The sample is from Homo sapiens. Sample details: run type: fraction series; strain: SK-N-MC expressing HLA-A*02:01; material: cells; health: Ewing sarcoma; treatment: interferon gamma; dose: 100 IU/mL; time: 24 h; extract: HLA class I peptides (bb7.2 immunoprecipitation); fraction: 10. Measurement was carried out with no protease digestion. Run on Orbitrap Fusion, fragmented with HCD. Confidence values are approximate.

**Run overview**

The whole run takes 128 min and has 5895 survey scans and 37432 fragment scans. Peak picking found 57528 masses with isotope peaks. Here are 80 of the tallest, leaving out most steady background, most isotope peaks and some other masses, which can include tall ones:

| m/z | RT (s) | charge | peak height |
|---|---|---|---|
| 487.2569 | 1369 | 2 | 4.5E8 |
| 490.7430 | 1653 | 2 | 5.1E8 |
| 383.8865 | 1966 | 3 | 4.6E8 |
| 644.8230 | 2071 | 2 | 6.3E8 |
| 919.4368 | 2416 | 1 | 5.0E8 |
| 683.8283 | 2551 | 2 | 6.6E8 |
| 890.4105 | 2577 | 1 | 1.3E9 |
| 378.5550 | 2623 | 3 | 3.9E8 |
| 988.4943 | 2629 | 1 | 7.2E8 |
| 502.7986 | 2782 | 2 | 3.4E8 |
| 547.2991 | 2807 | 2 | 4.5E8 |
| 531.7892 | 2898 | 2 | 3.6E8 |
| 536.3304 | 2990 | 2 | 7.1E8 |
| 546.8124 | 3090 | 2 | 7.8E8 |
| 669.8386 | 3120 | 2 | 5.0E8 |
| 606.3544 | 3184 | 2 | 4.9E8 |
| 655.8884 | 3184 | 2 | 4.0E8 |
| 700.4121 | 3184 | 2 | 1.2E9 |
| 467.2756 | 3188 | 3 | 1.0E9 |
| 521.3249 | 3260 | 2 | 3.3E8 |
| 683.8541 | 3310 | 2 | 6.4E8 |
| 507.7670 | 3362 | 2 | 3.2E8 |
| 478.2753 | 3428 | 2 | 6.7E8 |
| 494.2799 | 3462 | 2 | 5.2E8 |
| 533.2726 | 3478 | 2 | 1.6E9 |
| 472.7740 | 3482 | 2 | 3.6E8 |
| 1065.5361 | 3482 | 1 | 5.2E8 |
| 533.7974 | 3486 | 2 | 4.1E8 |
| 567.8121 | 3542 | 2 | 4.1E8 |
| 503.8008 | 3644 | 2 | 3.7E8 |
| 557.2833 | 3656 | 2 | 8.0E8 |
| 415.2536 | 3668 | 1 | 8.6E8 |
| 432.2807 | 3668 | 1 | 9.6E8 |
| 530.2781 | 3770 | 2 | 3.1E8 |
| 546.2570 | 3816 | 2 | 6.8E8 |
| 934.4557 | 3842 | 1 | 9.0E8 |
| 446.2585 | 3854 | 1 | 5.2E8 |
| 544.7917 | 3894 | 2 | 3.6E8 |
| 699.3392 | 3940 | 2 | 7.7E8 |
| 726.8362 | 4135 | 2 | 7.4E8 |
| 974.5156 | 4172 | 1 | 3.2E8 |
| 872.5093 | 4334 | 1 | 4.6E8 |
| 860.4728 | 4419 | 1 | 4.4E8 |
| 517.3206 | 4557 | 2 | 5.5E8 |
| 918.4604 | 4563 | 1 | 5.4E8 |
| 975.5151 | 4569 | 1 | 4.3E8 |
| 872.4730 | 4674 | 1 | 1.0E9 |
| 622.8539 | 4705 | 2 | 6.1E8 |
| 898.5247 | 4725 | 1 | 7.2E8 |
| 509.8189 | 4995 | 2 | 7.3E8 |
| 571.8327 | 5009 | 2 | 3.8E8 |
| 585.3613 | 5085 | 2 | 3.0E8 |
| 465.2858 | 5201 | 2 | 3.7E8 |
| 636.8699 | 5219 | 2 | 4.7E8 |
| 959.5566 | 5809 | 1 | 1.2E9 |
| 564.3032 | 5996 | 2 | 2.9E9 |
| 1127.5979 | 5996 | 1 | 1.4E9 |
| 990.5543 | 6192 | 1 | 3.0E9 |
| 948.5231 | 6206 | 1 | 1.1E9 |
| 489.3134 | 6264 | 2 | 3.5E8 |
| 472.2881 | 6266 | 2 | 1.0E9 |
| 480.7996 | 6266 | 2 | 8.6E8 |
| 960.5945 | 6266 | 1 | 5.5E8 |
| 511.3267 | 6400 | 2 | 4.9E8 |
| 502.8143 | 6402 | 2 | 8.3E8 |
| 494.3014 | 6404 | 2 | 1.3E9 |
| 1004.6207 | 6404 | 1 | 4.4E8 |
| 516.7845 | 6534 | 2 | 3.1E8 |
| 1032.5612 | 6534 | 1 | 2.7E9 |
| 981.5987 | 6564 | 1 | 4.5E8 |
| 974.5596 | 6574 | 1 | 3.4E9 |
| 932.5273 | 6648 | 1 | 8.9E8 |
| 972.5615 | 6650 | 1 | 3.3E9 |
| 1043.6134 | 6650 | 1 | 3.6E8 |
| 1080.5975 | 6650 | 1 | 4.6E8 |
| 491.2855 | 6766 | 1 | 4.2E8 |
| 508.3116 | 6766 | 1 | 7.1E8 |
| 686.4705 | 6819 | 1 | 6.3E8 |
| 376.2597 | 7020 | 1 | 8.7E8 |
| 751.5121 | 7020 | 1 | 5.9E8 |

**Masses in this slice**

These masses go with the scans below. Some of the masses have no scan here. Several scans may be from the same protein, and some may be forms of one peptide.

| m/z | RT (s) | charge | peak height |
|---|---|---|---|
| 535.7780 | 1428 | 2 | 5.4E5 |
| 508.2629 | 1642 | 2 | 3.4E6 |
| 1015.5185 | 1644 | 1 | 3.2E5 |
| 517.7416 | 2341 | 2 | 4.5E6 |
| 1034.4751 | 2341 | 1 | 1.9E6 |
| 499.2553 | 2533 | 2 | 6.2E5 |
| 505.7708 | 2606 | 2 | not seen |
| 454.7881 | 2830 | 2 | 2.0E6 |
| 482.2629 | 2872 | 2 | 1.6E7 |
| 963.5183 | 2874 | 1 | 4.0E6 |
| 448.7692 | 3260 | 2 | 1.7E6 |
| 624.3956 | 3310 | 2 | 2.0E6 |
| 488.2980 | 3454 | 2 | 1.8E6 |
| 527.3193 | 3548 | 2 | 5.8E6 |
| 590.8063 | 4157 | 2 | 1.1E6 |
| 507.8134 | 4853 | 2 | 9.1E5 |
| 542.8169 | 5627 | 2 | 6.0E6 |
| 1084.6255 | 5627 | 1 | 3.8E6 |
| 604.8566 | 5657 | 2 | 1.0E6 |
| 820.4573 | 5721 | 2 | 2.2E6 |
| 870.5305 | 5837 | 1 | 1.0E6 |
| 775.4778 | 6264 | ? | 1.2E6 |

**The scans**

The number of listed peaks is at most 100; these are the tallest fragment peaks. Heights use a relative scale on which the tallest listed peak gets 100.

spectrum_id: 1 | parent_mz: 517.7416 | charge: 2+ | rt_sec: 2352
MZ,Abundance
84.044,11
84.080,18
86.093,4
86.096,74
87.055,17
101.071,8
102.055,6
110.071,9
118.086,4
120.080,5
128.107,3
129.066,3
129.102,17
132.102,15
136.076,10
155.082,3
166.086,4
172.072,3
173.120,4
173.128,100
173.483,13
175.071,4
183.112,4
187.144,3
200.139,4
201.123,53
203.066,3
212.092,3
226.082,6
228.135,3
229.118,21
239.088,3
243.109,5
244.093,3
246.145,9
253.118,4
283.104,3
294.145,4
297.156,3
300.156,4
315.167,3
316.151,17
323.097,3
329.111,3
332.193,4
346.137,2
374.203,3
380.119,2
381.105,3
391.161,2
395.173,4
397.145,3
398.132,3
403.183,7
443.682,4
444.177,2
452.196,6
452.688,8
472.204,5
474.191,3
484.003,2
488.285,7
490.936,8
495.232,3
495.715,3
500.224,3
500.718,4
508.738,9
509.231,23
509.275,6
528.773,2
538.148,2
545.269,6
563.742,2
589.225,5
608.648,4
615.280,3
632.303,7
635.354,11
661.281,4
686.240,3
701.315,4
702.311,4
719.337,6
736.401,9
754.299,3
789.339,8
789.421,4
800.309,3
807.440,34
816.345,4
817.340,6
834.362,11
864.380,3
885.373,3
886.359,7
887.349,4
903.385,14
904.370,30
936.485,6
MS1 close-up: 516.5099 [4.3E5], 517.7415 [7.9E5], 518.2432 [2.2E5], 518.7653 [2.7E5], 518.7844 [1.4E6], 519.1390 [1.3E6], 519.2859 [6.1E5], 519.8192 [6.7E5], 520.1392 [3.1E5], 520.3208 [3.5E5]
Assigned peaks: 132.10 y1 | 246.15 y2 | 374.20 y3 | 545.27 y5 | 632.30 y6 | 719.34 y7 | 834.36 y8 | 201.12 b2 | 316.15 b3 | 403.18 b4 | 661.28 b7 | 789.34 b8 | 903.39 b9 | 228.14 y2-H2O | 229.12 y2-NH3 | 615.28 y6-NH3 | 702.31 y7-NH3 | 816.35 y8-H2O | 817.34 y8-NH3 | 183.11 b2-H2O | 472.20 b5-H2O | 885.37 b9-H2O | 886.36 b9-NH3 | 173.13 a2 | 508.74 precursor-H2O++ | 509.23 precursor-NH3++ | 172.07 int(GN) | 175.07 int(SS) | 203.07 int(DS) | 243.11 int(NQ) | 346.14 int(SSGN) | 84.04 imm(Q-NH3) | 86.10 imm(L/I) | 87.06 imm(N) | 101.07 imm(Q)
Proposed sequence: SLDSSGNQNL (very high, 99%)
Source protein: Pleckstrin homology domain-containing family M member 3 (PLEKHM3, Q6ZWE6)

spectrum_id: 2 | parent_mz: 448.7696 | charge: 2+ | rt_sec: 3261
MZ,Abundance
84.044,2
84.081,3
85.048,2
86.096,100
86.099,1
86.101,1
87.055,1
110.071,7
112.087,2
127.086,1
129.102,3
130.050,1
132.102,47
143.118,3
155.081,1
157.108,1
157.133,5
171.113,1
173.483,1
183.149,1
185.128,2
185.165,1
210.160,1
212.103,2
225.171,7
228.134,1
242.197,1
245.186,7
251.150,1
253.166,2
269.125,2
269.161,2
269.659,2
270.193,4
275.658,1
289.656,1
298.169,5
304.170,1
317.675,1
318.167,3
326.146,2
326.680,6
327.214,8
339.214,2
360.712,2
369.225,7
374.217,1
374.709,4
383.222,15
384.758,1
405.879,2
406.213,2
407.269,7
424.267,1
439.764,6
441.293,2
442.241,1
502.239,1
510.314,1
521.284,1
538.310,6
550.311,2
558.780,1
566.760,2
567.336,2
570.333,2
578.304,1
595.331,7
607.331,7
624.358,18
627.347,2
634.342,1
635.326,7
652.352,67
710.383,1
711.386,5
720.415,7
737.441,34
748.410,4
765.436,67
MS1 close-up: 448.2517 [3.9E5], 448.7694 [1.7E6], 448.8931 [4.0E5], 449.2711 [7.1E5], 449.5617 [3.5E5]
Assigned peaks: 132.10 y1 | 245.19 y2 | 627.35 y7 | 270.19 b2 | 327.21 b3 | 424.27 b4 | 538.31 b5 | 269.66 b5++ | 595.33 b6 | 298.17 b6++ | 652.35 b7 | 326.68 b7++ | 765.44 b8 | 383.22 b8++ | 253.17 b2-NH3 | 521.28 b5-NH3 | 578.30 b6-NH3 | 289.66 b6-NH3++ | 634.34 b7-H2O | 635.33 b7-NH3 | 317.68 b7-H2O++ | 318.17 b7-NH3++ | 748.41 b8-NH3 | 374.22 b8-H2O++ | 374.71 b8-NH3++ | 242.20 a2 | 510.31 a5 | 567.34 a6 | 624.36 a7 | 737.44 a8 | 439.76 precursor-H2O++ | 127.09 int(GP-CO) | 143.12 int(LG-CO) | 155.08 int(GP) | 171.11 int(LG) | 212.10 int(PN) | 228.13 int(GGL) | 269.13 int(GPN) | 326.15 int(GPNG) | 86.10 imm(L/I) | 87.06 imm(N) | 112.09 imm(R-NH3)
Proposed sequence: RLGPNGGLL (very high, 99%)
Source protein: GPN-loop GTPase 2 (GPN2, Q9H9Y4)

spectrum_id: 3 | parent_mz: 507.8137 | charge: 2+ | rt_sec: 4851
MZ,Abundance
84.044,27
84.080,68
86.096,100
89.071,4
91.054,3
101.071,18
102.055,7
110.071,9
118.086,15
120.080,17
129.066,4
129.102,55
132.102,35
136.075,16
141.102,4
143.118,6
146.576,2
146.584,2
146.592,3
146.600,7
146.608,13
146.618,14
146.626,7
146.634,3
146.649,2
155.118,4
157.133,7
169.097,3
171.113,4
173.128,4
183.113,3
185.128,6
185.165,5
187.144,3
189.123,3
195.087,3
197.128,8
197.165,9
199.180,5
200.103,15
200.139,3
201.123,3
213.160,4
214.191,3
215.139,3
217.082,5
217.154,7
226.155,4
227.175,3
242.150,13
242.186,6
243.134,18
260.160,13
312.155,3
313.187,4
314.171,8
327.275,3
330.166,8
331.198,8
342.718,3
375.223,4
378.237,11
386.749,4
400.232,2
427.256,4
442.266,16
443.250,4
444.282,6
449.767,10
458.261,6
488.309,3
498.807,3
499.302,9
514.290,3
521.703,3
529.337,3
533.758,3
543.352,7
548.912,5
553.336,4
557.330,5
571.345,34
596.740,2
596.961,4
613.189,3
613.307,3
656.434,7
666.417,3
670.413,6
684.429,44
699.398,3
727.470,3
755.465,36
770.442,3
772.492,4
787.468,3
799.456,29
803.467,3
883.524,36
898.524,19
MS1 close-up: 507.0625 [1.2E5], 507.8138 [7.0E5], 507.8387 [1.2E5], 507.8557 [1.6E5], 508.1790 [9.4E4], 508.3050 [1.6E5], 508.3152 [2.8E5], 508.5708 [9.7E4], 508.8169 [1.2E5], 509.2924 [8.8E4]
Assigned peaks: 132.10 y1 | 260.16 y2 | 331.20 y3 | 444.28 y4 | 242.19 b2 | 458.26 b4 | 571.35 b5 | 684.43 b6 | 342.72 b6++ | 755.47 b7 | 378.24 b7++ | 883.52 b8 | 442.27 b8++ | 242.15 y2-H2O | 243.13 y2-NH3 | 313.19 y3-H2O | 314.17 y3-NH3 | 427.26 y4-NH3 | 553.34 b5-H2O | 666.42 b6-H2O | 214.19 a2 | 543.35 a5 | 656.43 a6 | 727.47 a7 | 498.81 precursor-H2O++ | 499.30 precursor-NH3++ | 157.13 int(LA-CO) | 173.13 int(LS-CO) | 183.11 int(LS-H2O) | 185.13 int(LA) | 199.18 int(IL-CO) | 200.10 int(AQ) | 201.12 int(LS) | 217.08 int(SE) | 227.18 int(IL) | 312.16 int(LSE-H2O) | 330.17 int(LSE) | 443.25 int(LSEI) | 84.04 imm(E-H2O) | 84.08 imm(K-NH3) | 86.10 imm(L/I) | 101.07 imm(Q) | 102.06 imm(E)
Proposed sequence: KLSEILAQL (very high, 99%)
Source protein: Coiled-coil domain-containing protein 15 (CCDC15, Q0P6D6)

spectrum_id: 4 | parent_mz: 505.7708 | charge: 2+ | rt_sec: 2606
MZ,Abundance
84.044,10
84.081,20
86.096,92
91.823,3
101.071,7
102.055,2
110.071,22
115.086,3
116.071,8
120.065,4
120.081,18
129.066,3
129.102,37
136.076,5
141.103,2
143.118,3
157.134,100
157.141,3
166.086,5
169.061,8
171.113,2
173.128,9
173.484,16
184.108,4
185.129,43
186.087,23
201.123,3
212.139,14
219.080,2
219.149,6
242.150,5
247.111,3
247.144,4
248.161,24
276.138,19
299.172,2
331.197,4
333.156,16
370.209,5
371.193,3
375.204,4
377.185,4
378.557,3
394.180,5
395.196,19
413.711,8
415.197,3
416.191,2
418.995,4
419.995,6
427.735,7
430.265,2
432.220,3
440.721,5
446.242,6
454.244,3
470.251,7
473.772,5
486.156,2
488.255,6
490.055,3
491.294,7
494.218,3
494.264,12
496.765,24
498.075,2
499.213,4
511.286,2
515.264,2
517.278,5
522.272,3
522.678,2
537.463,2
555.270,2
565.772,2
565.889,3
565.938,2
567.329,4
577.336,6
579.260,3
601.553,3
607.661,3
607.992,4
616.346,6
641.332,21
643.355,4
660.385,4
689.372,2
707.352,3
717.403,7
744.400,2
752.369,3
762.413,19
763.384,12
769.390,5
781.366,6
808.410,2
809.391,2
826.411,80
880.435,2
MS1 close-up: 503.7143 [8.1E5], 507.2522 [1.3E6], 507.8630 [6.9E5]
Assigned peaks: 120.07 y1 | 248.16 y2 | 395.20 y3 | 494.26 y4 | 641.33 y5 | 769.39 y6 | 826.41 y7 | 413.71 y7++ | 470.25 y8++ | 185.13 b2 | 242.15 b3 | 370.21 b4 | 517.28 b5 | 616.35 b6 | 763.38 b7 | 446.24 b8++ | 102.06 y1-H2O | 331.20 y3-CH4SO | 377.19 y3-H2O | 430.27 y4-CH4SO | 577.34 y5-CH4SO | 752.37 y6-NH3 | 762.41 y7-CH4SO | 808.41 y7-H2O | 809.39 y7-NH3 | 157.13 a2 | 473.77 precursor-CH4SO++ | 496.77 precursor-H2O++ | 143.12 int(LG-CO) | 171.11 int(LG) | 186.09 int(GQ) | 219.15 int(FV-CO) | 247.11 int(VM[Oxidation]) | 247.14 int(FV) | 276.14 int(M[Oxidation]K) | 299.17 int(LGQ) | 333.16 int(GQF) | 375.20 int(QFV) | 394.18 int(FVM[Oxidation]) | 522.27 int(FVM[Oxidation]K) | 84.04 imm(Q-NH3) | 84.08 imm(K-NH3) | 86.10 imm(L/I) | 101.07 imm(Q) | 120.08 imm(F)
Proposed sequence: ALGQFVM[Oxidation]KT (very high, 99%)
Source protein: Guanine nucleotide-binding protein subunit beta-5 (GNB5, O14775)

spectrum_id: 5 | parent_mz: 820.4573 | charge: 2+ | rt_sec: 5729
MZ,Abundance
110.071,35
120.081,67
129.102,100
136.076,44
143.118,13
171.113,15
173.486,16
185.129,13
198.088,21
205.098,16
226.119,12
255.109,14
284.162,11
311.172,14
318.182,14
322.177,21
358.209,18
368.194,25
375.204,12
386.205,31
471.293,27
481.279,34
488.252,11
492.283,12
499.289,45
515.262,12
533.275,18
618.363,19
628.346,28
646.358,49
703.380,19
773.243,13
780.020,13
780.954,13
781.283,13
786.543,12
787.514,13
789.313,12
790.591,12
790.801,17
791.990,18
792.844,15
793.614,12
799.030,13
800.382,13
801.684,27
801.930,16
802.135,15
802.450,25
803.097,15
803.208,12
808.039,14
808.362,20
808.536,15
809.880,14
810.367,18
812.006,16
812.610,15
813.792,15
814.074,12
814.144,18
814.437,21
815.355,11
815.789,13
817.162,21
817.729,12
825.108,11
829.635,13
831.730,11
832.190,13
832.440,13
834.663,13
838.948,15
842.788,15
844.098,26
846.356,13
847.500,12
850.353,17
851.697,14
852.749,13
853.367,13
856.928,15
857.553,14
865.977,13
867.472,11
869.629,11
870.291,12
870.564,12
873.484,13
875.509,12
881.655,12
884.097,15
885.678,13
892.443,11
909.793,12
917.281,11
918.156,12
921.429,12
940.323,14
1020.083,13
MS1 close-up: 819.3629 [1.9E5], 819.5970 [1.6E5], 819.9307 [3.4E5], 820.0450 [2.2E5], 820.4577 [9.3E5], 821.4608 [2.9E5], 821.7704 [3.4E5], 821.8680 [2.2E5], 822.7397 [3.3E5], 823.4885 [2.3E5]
Assigned peaks: none
Proposed sequence: none found

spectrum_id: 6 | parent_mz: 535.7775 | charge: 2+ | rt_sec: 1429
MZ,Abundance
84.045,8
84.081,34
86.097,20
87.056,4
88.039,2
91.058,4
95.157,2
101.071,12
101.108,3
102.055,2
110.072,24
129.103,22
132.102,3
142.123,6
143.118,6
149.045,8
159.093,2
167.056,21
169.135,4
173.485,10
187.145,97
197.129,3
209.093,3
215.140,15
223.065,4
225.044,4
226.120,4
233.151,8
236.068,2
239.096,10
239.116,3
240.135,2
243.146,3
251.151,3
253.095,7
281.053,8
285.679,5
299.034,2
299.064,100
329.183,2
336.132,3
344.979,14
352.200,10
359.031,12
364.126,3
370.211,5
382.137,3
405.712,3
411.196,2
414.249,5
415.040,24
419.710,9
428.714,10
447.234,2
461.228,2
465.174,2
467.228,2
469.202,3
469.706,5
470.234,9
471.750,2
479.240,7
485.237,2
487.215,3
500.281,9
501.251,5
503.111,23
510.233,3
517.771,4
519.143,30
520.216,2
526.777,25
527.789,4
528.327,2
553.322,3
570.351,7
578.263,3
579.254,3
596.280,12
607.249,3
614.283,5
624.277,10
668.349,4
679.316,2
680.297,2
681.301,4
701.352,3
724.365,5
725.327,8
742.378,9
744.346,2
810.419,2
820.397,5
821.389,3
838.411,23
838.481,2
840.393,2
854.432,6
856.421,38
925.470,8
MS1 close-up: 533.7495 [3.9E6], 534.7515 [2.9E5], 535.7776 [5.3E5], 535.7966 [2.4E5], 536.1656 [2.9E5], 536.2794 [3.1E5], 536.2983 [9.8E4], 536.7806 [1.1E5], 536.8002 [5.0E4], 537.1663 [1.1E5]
Assigned peaks: 132.10 y1 | 233.15 y2 | 370.21 y3 | 485.24 y4 | 614.28 y5 | 742.38 y6 | 856.42 y7 | 428.71 y7++ | 215.14 b2 | 329.18 b3 | 701.35 b6 | 838.41 b7 | 419.71 b7++ | 470.23 b8++ | 352.20 y3-H2O | 467.23 y4-H2O | 724.37 y6-H2O | 197.13 b2-H2O | 820.40 b7-H2O | 821.39 b7-NH3 | 411.20 b7-NH3++ | 461.23 b8-H2O++ | 187.15 a2 | 810.42 a7 | 526.78 precursor-H2O++ | 364.13 int(EDH-H2O) | 382.14 int(EDH) | 487.22 int(NKED) | 510.23 int(KEDH) | 84.05 imm(E-H2O) | 84.08 imm(K-NH3) | 86.10 imm(L/I) | 87.06 imm(N) | 88.04 imm(D) | 101.11 imm(K) | 102.06 imm(E) | 110.07 imm(H)
Proposed sequence: TINKEDHTL (very high, 99%)
Source protein: DNA-directed RNA polymerase II subunit RPB11-b2 (POLR2J3, Q9H1A7) (or a close relative)

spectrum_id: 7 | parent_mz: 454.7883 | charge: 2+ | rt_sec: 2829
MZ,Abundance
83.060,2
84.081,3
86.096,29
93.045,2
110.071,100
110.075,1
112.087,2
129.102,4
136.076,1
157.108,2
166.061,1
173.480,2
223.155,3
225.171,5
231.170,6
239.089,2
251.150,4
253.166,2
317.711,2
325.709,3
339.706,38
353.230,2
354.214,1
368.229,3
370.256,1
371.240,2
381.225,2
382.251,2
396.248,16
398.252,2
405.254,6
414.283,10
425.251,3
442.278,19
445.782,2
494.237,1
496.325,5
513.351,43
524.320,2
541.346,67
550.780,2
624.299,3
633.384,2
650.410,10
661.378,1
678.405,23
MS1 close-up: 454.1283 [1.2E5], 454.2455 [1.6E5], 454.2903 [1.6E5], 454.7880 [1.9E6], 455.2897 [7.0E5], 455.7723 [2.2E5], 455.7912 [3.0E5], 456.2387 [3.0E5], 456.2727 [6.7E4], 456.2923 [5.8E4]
Assigned peaks: 231.17 y2 | 368.23 y3 | 371.24 b3 | 442.28 b4 | 541.35 b5 | 678.41 b6 | 339.71 b6++ | 396.25 b7++ | 253.17 b2-NH3 | 353.23 b3-H2O | 354.21 b3-NH3 | 425.25 b4-NH3 | 524.32 b5-NH3 | 661.38 b6-NH3 | 414.28 a4 | 513.35 a5 | 650.41 a6 | 445.78 precursor-H2O++ | 223.16 int(HL-CO) | 251.15 int(HL) | 86.10 imm(L/I) | 110.07 imm(H) | 112.09 imm(R-NH3)
Proposed sequence: RLTAVHLV (high, 90%)
Source protein: GPN-loop GTPase 2 (GPN2, Q9H9Y4)

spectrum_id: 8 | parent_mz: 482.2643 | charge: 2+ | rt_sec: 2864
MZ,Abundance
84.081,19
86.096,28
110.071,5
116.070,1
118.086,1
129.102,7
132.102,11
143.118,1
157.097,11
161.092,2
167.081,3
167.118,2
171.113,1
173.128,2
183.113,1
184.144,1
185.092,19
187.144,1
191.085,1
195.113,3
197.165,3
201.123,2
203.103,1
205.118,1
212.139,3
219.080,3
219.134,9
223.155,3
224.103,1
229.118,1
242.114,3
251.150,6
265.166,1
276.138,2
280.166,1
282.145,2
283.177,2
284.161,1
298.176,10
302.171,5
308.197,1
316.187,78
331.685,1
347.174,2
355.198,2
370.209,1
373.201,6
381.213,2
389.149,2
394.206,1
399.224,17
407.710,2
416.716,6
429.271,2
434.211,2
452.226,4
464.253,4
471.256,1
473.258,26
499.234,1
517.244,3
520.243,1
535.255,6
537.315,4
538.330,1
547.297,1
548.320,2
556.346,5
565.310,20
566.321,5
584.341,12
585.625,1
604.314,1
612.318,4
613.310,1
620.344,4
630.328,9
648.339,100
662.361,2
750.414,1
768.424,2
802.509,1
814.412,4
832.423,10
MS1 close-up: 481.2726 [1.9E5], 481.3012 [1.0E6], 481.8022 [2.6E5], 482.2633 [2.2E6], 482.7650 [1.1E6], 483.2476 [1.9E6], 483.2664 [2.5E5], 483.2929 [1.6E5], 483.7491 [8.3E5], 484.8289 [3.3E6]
Assigned peaks: 132.10 y1 | 219.13 y2 | 316.19 y3 | 429.27 y4 | 276.14 b2 | 347.17 b3 | 434.21 b4 | 535.26 b5 | 648.34 b6 | 373.20 b7++ | 832.42 b8 | 416.72 b8++ | 201.12 y2-H2O | 298.18 y3-H2O | 212.14 b2-CH4SO | 283.18 b3-CH4SO | 370.21 b4-CH4SO | 471.26 b5-CH4SO | 517.24 b5-H2O | 584.34 b6-CH4SO | 630.33 b6-H2O | 768.42 b8-CH4SO | 814.41 b8-H2O | 407.71 b8-H2O++ | 620.34 a6 | 473.26 precursor-H2O++ | 157.10 int(PS-CO) | 167.08 int(PS-H2O) | 185.09 int(PS) | 191.09 int(M[Oxidation]A-CO) | 219.08 int(M[Oxidation]A) | 284.16 int(STL-H2O) | 302.17 int(STL) | 399.22 int(STLP) | 84.08 imm(K-NH3) | 86.10 imm(L/I)
Proposed sequence: KM[Oxidation]ASTLPSL (very high, 99%)
Source protein: Forkhead box protein O1 (FOXO1, Q12778)

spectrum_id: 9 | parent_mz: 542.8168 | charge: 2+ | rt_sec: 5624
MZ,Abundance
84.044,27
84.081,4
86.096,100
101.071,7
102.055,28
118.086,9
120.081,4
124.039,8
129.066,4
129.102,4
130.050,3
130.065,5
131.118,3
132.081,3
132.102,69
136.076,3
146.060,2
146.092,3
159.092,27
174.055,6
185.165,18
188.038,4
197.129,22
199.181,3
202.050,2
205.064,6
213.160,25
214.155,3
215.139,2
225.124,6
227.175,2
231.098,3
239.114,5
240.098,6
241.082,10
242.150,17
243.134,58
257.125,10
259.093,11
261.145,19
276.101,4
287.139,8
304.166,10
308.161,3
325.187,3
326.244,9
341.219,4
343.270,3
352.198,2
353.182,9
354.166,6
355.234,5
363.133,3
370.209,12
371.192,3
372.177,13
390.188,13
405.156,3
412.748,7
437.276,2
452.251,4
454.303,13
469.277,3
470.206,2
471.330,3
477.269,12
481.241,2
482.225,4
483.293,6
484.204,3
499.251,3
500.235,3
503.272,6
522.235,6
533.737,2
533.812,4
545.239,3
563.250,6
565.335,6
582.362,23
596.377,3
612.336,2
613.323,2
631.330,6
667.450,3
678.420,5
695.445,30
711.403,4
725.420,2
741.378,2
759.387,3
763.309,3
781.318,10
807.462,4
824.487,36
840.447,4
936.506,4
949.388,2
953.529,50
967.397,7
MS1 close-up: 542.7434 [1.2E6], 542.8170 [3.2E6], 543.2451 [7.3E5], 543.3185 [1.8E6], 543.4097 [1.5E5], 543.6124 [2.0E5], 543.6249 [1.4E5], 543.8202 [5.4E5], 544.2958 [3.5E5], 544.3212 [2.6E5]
Assigned peaks: 132.10 y1 | 261.15 y2 | 390.19 y3 | 503.27 y4 | 631.33 y5 | 759.39 y6 | 213.16 b2 | 326.24 b3 | 454.30 b4 | 582.36 b5 | 695.45 b6 | 824.49 b7 | 953.53 b8 | 243.13 y2-H2O | 372.18 y3-H2O | 613.32 y5-H2O | 741.38 y6-H2O | 437.28 b4-NH3 | 565.34 b5-NH3 | 678.42 b6-NH3 | 807.46 b7-NH3 | 936.51 b8-NH3 | 185.17 a2 | 667.45 a6 | 533.81 precursor-H2O++ | 199.18 int(LL-CO) | 214.16 int(LQ-CO) | 227.18 int(LL) | 231.10 int(EE-CO) | 241.08 int(EE-H2O) | 242.15 int(LQ) | 257.13 int(QQ) | 259.09 int(EE) | 353.18 int(QIE-H2O) | 355.23 int(LLQ) | 370.21 int(LQQ) | 371.19 int(QIE) | 483.29 int(LLQQ) | 499.25 int(QQIE) | 500.24 int(QIEE) | 84.04 imm(E-H2O) | 86.10 imm(L/I) | 101.07 imm(Q) | 102.06 imm(E)
Proposed sequence: VLLQQIEEL (very high, 99%)
Source protein: Luc7-like protein 3 (LUC7L3, O95232)

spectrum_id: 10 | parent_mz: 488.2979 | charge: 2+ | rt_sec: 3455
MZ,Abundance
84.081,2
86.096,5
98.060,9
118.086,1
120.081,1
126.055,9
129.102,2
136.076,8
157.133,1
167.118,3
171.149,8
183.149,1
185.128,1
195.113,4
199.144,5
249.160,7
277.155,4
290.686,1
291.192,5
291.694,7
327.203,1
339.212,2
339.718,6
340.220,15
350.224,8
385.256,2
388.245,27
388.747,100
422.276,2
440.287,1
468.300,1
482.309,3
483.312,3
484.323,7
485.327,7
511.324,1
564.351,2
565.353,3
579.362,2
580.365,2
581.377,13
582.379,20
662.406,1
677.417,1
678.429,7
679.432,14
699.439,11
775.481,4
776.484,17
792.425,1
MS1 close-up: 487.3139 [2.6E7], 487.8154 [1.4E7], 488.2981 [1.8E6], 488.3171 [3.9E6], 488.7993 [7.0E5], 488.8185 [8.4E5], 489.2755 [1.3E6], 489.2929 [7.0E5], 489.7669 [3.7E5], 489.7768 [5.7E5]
Assigned peaks: 118.09 y1 | 699.44 y7 | 350.22 y7++ | 277.16 b2 | 249.16 a2 | 84.08 imm(K-NH3) | 86.10 imm(L/I) | 136.08 imm(Y)
Proposed sequence: YLPTKLAAV (moderate, 65%); alternatively another sequence or form (very low, 35%)
Source protein: HEAT repeat-containing protein 5B (HEATR5B, Q9P2D3) (or a close relative), if the peptide is right

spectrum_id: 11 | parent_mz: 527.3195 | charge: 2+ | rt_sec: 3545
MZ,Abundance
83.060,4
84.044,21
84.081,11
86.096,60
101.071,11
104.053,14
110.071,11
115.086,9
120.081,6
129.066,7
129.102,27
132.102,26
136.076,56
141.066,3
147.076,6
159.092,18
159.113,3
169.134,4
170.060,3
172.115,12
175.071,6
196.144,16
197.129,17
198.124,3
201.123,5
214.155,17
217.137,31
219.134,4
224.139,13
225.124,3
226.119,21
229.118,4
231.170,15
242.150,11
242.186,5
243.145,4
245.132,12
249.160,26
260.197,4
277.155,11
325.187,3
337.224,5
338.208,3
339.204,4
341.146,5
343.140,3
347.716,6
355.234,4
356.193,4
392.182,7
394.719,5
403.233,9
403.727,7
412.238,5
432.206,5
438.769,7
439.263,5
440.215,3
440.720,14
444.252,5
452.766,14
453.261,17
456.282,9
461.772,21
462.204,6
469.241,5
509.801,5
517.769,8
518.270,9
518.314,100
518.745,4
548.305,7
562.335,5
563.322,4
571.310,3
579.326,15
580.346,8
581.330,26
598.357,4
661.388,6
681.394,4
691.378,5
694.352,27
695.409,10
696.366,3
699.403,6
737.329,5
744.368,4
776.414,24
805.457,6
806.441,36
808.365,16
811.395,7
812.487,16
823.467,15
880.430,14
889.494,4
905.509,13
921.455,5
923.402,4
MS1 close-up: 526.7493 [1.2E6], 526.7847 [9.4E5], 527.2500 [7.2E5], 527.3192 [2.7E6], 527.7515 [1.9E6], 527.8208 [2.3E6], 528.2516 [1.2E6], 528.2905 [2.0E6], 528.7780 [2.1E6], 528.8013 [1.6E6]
Assigned peaks: 132.10 y1 | 231.17 y2 | 456.28 y4 | 571.31 y5 | 699.40 y6 | 812.49 y7 | 242.15 b2 | 355.23 b3 | 598.36 b5 | 695.41 b6 | 823.47 b7 | 412.24 b7++ | 461.77 b8++ | 681.39 y6-H2O | 224.14 b2-H2O | 225.12 b2-NH3 | 337.22 b3-H2O | 338.21 b3-NH3 | 580.35 b5-H2O | 581.33 b5-NH3 | 339.20 b6-H2O++ | 805.46 b7-H2O | 806.44 b7-NH3 | 403.23 b7-H2O++ | 403.73 b7-NH3++ | 905.51 b8-NH3 | 452.77 b8-H2O++ | 453.26 b8-NH3++ | 101.07 a1 | 214.16 a2 | 518.31 precursor-H2O++ | 198.12 int(PQ-CO) | 226.12 int(PQ) | 242.19 int(LK) | 325.19 int(PQV) | 341.15 int(DPQ) | 440.22 int(DPQV) | 469.24 int(KDPQ) | 84.04 imm(Q-NH3) | 84.08 imm(K-NH3) | 86.10 imm(L/I)
Proposed sequence: QLLKDPQVL (very high, 99%)
Source protein: DNA-directed RNA polymerase II subunit RPB11-b2 (POLR2J3, Q9H1A7) (or a close relative)
Likely also present: YLDLSSNKL, 2+, precursor 526.79. Ions: 260.20 y2 | 277.16 b2 | 392.18 b3 | 548.31 y5 | 661.39 y6 | 776.41 y7 | 889.49 y8

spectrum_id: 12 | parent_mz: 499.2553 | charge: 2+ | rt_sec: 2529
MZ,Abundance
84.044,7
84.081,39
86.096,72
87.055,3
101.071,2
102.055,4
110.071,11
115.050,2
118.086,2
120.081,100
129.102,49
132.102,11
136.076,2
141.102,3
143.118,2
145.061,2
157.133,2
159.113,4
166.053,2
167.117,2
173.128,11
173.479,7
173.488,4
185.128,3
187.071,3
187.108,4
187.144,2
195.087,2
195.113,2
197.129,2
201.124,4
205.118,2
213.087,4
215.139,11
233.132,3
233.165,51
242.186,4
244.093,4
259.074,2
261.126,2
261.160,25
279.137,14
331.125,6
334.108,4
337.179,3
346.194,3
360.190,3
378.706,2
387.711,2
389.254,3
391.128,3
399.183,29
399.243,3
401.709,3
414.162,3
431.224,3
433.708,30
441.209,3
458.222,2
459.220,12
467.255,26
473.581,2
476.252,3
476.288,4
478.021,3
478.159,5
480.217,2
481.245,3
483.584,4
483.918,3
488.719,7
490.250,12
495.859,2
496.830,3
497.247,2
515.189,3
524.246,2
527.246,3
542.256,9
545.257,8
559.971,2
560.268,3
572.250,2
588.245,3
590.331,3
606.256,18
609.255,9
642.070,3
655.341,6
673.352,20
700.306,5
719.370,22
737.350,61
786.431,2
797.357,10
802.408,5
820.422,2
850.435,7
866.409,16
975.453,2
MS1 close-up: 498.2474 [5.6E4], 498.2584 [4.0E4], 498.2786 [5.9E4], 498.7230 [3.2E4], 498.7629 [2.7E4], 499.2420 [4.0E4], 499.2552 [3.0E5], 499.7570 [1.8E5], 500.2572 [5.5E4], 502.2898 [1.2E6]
Assigned peaks: 132.10 y1 | 279.14 y2 | 609.26 y6 | 737.35 y7 | 850.44 y8 | 261.16 b2 | 389.25 b3 | 476.29 b4 | 590.33 b6 | 719.37 b7 | 360.19 b7++ | 866.41 b8 | 433.71 b8++ | 215.14 y2-CH4SO | 261.13 y2-H2O | 458.22 y5-CH4SO | 545.26 y6-CH4SO | 673.35 y7-CH4SO | 786.43 y8-CH4SO | 802.41 b8-CH4SO | 233.17 a2 | 467.26 precursor-CH4SO++ | 490.25 precursor-H2O++ | 87.06 int(GG-CO) | 115.05 int(GG) | 145.06 int(SG) | 187.07 int(GE) | 242.19 int(LK) | 244.09 int(GGE) | 331.13 int(SGGE) | 334.11 int(GEM[Oxidation]) | 391.13 int(GGEM[Oxidation]) | 84.04 imm(E-H2O) | 84.08 imm(K-NH3) | 86.10 imm(L/I) | 102.06 imm(E) | 120.08 imm(F)
Proposed sequence: FLKSGGEM[Oxidation]L (very high, 99%)
Source protein: HEAT repeat-containing protein 5B (HEATR5B, Q9P2D3)

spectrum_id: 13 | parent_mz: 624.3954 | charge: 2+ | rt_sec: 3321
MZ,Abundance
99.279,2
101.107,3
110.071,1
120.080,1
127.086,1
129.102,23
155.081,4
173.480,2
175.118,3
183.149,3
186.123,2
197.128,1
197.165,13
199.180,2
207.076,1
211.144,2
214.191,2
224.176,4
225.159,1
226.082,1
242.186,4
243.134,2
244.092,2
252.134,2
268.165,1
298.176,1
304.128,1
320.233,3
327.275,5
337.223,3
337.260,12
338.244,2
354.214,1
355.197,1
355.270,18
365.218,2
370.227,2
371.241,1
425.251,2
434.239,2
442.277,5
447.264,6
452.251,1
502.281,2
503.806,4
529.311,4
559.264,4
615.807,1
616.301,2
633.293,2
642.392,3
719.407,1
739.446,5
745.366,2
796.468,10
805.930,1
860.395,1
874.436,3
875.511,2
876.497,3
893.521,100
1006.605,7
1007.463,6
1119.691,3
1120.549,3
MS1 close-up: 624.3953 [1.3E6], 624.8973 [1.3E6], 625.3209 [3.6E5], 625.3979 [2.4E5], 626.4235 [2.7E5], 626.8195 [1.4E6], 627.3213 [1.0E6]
Assigned peaks: 175.12 y1 | 442.28 y4 | 529.31 y5 | 642.39 y6 | 739.45 y7 | 370.23 y7++ | 796.47 y8 | 893.52 y9 | 447.26 y9++ | 1006.61 y10 | 503.81 y10++ | 1119.69 y11 | 242.19 b2 | 355.27 b3 | 425.25 y4-NH3 | 875.51 y9-H2O | 876.50 y9-NH3 | 224.18 b2-H2O | 225.16 b2-NH3 | 337.26 b3-H2O | 338.24 b3-NH3 | 101.11 a1 | 214.19 a2 | 327.28 a3 | 127.09 int(PG-CO) | 155.08 int(PG) | 183.15 int(IP-CO) | 197.13 int(PV) | 211.14 int(IP) | 252.13 int(PGP) | 268.17 int(IPG) | 298.18 int(PLS) | 355.20 int(GPLS) | 365.22 int(IPGP) | 452.25 int(PGPLS)
Proposed sequence: KLIPGPLSPVAR (very high, 99%)
Source protein: Protein PRRC2A (PRRC2A, P48634)

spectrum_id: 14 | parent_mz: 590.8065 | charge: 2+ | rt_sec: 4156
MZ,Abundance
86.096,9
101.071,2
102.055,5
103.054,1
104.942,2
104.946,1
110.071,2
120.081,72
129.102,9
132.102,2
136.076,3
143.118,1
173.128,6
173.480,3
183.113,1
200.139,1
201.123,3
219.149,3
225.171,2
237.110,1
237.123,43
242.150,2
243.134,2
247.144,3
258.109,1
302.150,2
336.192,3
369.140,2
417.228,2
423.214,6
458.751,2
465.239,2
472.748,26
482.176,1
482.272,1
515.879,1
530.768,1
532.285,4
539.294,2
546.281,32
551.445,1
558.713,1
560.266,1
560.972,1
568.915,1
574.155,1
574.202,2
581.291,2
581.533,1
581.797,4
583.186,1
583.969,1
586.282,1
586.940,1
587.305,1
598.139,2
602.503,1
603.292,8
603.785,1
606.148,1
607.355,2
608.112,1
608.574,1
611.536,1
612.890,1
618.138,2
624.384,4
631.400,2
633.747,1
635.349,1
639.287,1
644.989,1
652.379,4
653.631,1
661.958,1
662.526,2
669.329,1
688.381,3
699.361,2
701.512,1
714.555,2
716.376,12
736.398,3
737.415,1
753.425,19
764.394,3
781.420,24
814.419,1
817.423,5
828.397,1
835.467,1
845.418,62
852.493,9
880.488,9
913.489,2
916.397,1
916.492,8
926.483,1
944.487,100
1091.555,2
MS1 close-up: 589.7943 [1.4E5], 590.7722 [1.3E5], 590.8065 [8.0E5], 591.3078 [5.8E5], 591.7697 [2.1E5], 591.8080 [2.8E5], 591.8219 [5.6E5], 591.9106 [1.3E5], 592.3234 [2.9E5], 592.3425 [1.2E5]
Assigned peaks: 237.12 y2 | 336.19 y3 | 465.24 y4 | 417.23 b3 | 603.29 b5 | 302.15 b5++ | 716.38 b6 | 845.42 b7 | 423.21 b7++ | 944.49 b8 | 472.75 b8++ | 1091.56 b9 | 546.28 b9++ | 482.27 b4-CH4SO | 539.29 b5-CH4SO | 652.38 b6-CH4SO | 781.42 b7-CH4SO | 828.40 b7-NH3 | 880.49 b8-CH4SO | 926.48 b8-H2O | 688.38 a6 | 817.42 a7 | 916.49 a8 | 581.80 precursor-H2O++ | 219.15 int(VF-CO) | 243.13 int(LE) | 247.14 int(VF) | 86.10 imm(L/I) | 102.06 imm(E) | 120.08 imm(F)
Proposed sequence: RLM[Oxidation]EGLEVFA (very high, 99%)
Source protein: N-alpha-acetyltransferase 80 (NAA80, Q93015)

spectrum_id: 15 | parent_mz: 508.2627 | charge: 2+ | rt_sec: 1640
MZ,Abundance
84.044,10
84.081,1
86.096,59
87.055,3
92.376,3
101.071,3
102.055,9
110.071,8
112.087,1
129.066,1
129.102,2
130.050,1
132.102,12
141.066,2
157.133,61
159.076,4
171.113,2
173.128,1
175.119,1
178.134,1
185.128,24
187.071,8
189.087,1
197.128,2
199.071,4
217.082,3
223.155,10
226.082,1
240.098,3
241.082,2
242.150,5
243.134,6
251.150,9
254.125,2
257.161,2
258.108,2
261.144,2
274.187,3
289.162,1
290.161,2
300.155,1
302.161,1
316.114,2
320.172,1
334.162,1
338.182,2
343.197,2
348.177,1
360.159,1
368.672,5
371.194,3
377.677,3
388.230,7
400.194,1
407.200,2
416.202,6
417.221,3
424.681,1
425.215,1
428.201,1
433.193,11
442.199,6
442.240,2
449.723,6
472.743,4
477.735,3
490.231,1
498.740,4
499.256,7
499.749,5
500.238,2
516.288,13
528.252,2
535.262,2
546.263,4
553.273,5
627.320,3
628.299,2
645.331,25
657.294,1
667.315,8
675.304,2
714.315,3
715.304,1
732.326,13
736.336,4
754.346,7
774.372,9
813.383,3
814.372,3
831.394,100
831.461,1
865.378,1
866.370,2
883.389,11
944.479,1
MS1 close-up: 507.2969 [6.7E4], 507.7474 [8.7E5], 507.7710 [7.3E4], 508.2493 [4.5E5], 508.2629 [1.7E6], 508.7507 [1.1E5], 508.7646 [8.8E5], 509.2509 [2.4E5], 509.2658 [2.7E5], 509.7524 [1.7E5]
Assigned peaks: 274.19 y2 | 388.23 y3 | 516.29 y4 | 645.33 y5 | 774.37 y6 | 831.39 y7 | 416.20 y7++ | 944.48 y8 | 472.74 y8++ | 185.13 b2 | 242.15 b3 | 371.19 b4 | 500.24 b5 | 628.30 b6 | 449.72 b8++ | 257.16 y2-NH3 | 627.32 y5-H2O | 813.38 y7-H2O | 814.37 y7-NH3 | 407.20 y7-H2O++ | 157.13 a2 | 343.20 a4 | 499.26 precursor-H2O++ | 499.75 precursor-NH3++ | 159.08 int(GE-CO) | 171.11 int(LG) | 187.07 int(GE) | 240.10 int(EQ-H2O) | 258.11 int(EQ) | 300.16 int(LGE) | 316.11 int(GEE) | 528.25 int(EQNR) | 84.04 imm(E-H2O) | 86.10 imm(L/I) | 87.06 imm(N) | 101.07 imm(Q) | 102.06 imm(E) | 112.09 imm(R-NH3)
Proposed sequence: ALGEEQNRV (very high, 99%)
Source protein: HEAT repeat-containing protein 5B (HEATR5B, Q9P2D3)
Likely also present: HISSQNSEL, 2+, precursor 507.75. Ions: 132.10 y1 | 251.15 b2 | 261.14 y2 | 338.18 b3 | 348.18 y3 | 425.22 b4 | 553.27 b5 | 667.32 b6 | 754.35 b7 | 883.39 b8

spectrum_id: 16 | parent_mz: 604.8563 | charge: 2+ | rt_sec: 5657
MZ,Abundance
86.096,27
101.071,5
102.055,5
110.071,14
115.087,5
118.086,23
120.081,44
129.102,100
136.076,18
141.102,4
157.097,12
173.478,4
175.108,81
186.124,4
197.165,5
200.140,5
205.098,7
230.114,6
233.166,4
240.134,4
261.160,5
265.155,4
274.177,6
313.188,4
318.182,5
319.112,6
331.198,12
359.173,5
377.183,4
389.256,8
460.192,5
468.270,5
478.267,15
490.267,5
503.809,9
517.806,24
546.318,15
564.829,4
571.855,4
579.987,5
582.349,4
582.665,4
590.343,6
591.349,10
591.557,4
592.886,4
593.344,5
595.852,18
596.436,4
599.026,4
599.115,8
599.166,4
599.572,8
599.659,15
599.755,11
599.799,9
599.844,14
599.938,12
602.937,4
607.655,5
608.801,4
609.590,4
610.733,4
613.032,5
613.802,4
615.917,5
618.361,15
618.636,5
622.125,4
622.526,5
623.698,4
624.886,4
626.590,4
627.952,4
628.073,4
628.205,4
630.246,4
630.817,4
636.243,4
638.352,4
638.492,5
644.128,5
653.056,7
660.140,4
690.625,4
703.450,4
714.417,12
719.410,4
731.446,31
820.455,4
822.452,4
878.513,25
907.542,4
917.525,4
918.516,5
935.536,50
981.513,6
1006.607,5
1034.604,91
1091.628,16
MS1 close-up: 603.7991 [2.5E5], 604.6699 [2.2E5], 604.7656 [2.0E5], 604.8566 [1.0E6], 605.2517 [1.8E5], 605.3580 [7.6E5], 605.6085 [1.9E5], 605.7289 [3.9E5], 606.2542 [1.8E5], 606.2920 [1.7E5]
Assigned peaks: 118.09 y1 | 175.11 y2 | 274.18 y3 | 331.20 y4 | 478.27 y5 | 591.35 y6 | 719.41 y7 | 820.46 y8 | 389.26 b3 | 618.36 b5 | 731.45 b6 | 878.51 b7 | 935.54 b8 | 468.27 b8++ | 1034.60 b9 | 517.81 b9++ | 1091.63 b10 | 546.32 b10++ | 157.10 y2-H2O | 313.19 y4-H2O | 714.42 b6-NH3 | 917.53 b8-H2O | 918.52 b8-NH3 | 703.45 a6 | 907.54 a8 | 1006.61 a9 | 595.85 precursor-H2O++ | 205.10 int(FG) | 230.11 int(TQ) | 233.17 int(LF-CO) | 261.16 int(LF) | 318.18 int(IFG) | 359.17 int(FTQ-H2O) | 377.18 int(FTQ) | 490.27 int(LFTQ) | 86.10 imm(L/I) | 101.07 imm(Q) | 120.08 imm(F)
Proposed sequence: KLFTQIFGVGV (very high, 99%)
Source protein: DNA-directed DNA/RNA polymerase mu (POLM, Q9NP87)

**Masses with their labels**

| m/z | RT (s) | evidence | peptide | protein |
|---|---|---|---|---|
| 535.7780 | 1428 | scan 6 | TINKEDHTL | POLR2J3 (or a close relative) |
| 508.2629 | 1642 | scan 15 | ALGEEQNRV | HEATR5B |
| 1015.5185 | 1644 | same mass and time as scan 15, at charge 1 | ALGEEQNRV | HEATR5B |
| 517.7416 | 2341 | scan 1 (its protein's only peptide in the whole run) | SLDSSGNQNL | PLEKHM3 (rests on one peptide) |
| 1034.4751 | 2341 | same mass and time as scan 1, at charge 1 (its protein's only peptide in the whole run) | SLDSSGNQNL | PLEKHM3 (rests on one peptide) |
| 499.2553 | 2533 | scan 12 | FLKSGGEM[Oxidation]L | HEATR5B |
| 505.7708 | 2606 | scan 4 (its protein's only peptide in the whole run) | ALGQFVM[Oxidation]KT | GNB5 (rests on one peptide) |
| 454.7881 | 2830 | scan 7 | RLTAVHLV | GPN2 |
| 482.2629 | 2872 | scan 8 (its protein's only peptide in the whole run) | KM[Oxidation]ASTLPSL | FOXO1 (rests on one peptide) |
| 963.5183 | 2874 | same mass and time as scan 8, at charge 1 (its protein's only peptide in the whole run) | KM[Oxidation]ASTLPSL | FOXO1 (rests on one peptide) |
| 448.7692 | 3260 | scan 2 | RLGPNGGLL | GPN2 |
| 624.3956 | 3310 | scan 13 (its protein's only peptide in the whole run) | KLIPGPLSPVAR | PRRC2A (rests on one peptide) |
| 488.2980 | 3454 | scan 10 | YLPTKLAAV (uncertain) | HEATR5B (or a close relative), if the peptide is right |
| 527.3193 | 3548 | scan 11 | QLLKDPQVL | POLR2J3 (or a close relative) |
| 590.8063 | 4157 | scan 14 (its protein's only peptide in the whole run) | RLM[Oxidation]EGLEVFA | NAA80 (rests on one peptide) |
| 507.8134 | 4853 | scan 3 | KLSEILAQL | CCDC15 |
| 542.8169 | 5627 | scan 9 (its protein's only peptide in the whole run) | VLLQQIEEL | LUC7L3 (rests on one peptide) |
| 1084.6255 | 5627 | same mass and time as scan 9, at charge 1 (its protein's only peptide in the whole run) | VLLQQIEEL | LUC7L3 (rests on one peptide) |
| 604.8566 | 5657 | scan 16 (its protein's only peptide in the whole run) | KLFTQIFGVGV | POLM (rests on one peptide) |
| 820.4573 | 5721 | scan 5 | unlabelled | - |
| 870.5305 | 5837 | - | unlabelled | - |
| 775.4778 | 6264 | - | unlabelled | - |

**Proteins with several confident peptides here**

- Scans 2 and 7: 2 peptides of GPN-loop GTPase 2 (GPN2, Q9H9Y4). These scans cover residues 74-82 and 137-144 of its 310 residues.
- Scans 6 and 11: 2 peptides of DNA-directed RNA polymerase II subunit RPB11-b2 (POLR2J3, Q9H1A7). These scans cover residues 33-41 and 48-56 of its 115 residues. Each could also come from a close relative.
- Scans 12 and 15: 2 peptides of HEAT repeat-containing protein 5B (HEATR5B, Q9P2D3). These scans cover residues 285-293 and 1964-1972 of its 2071 residues. Scan 10 may belong here too.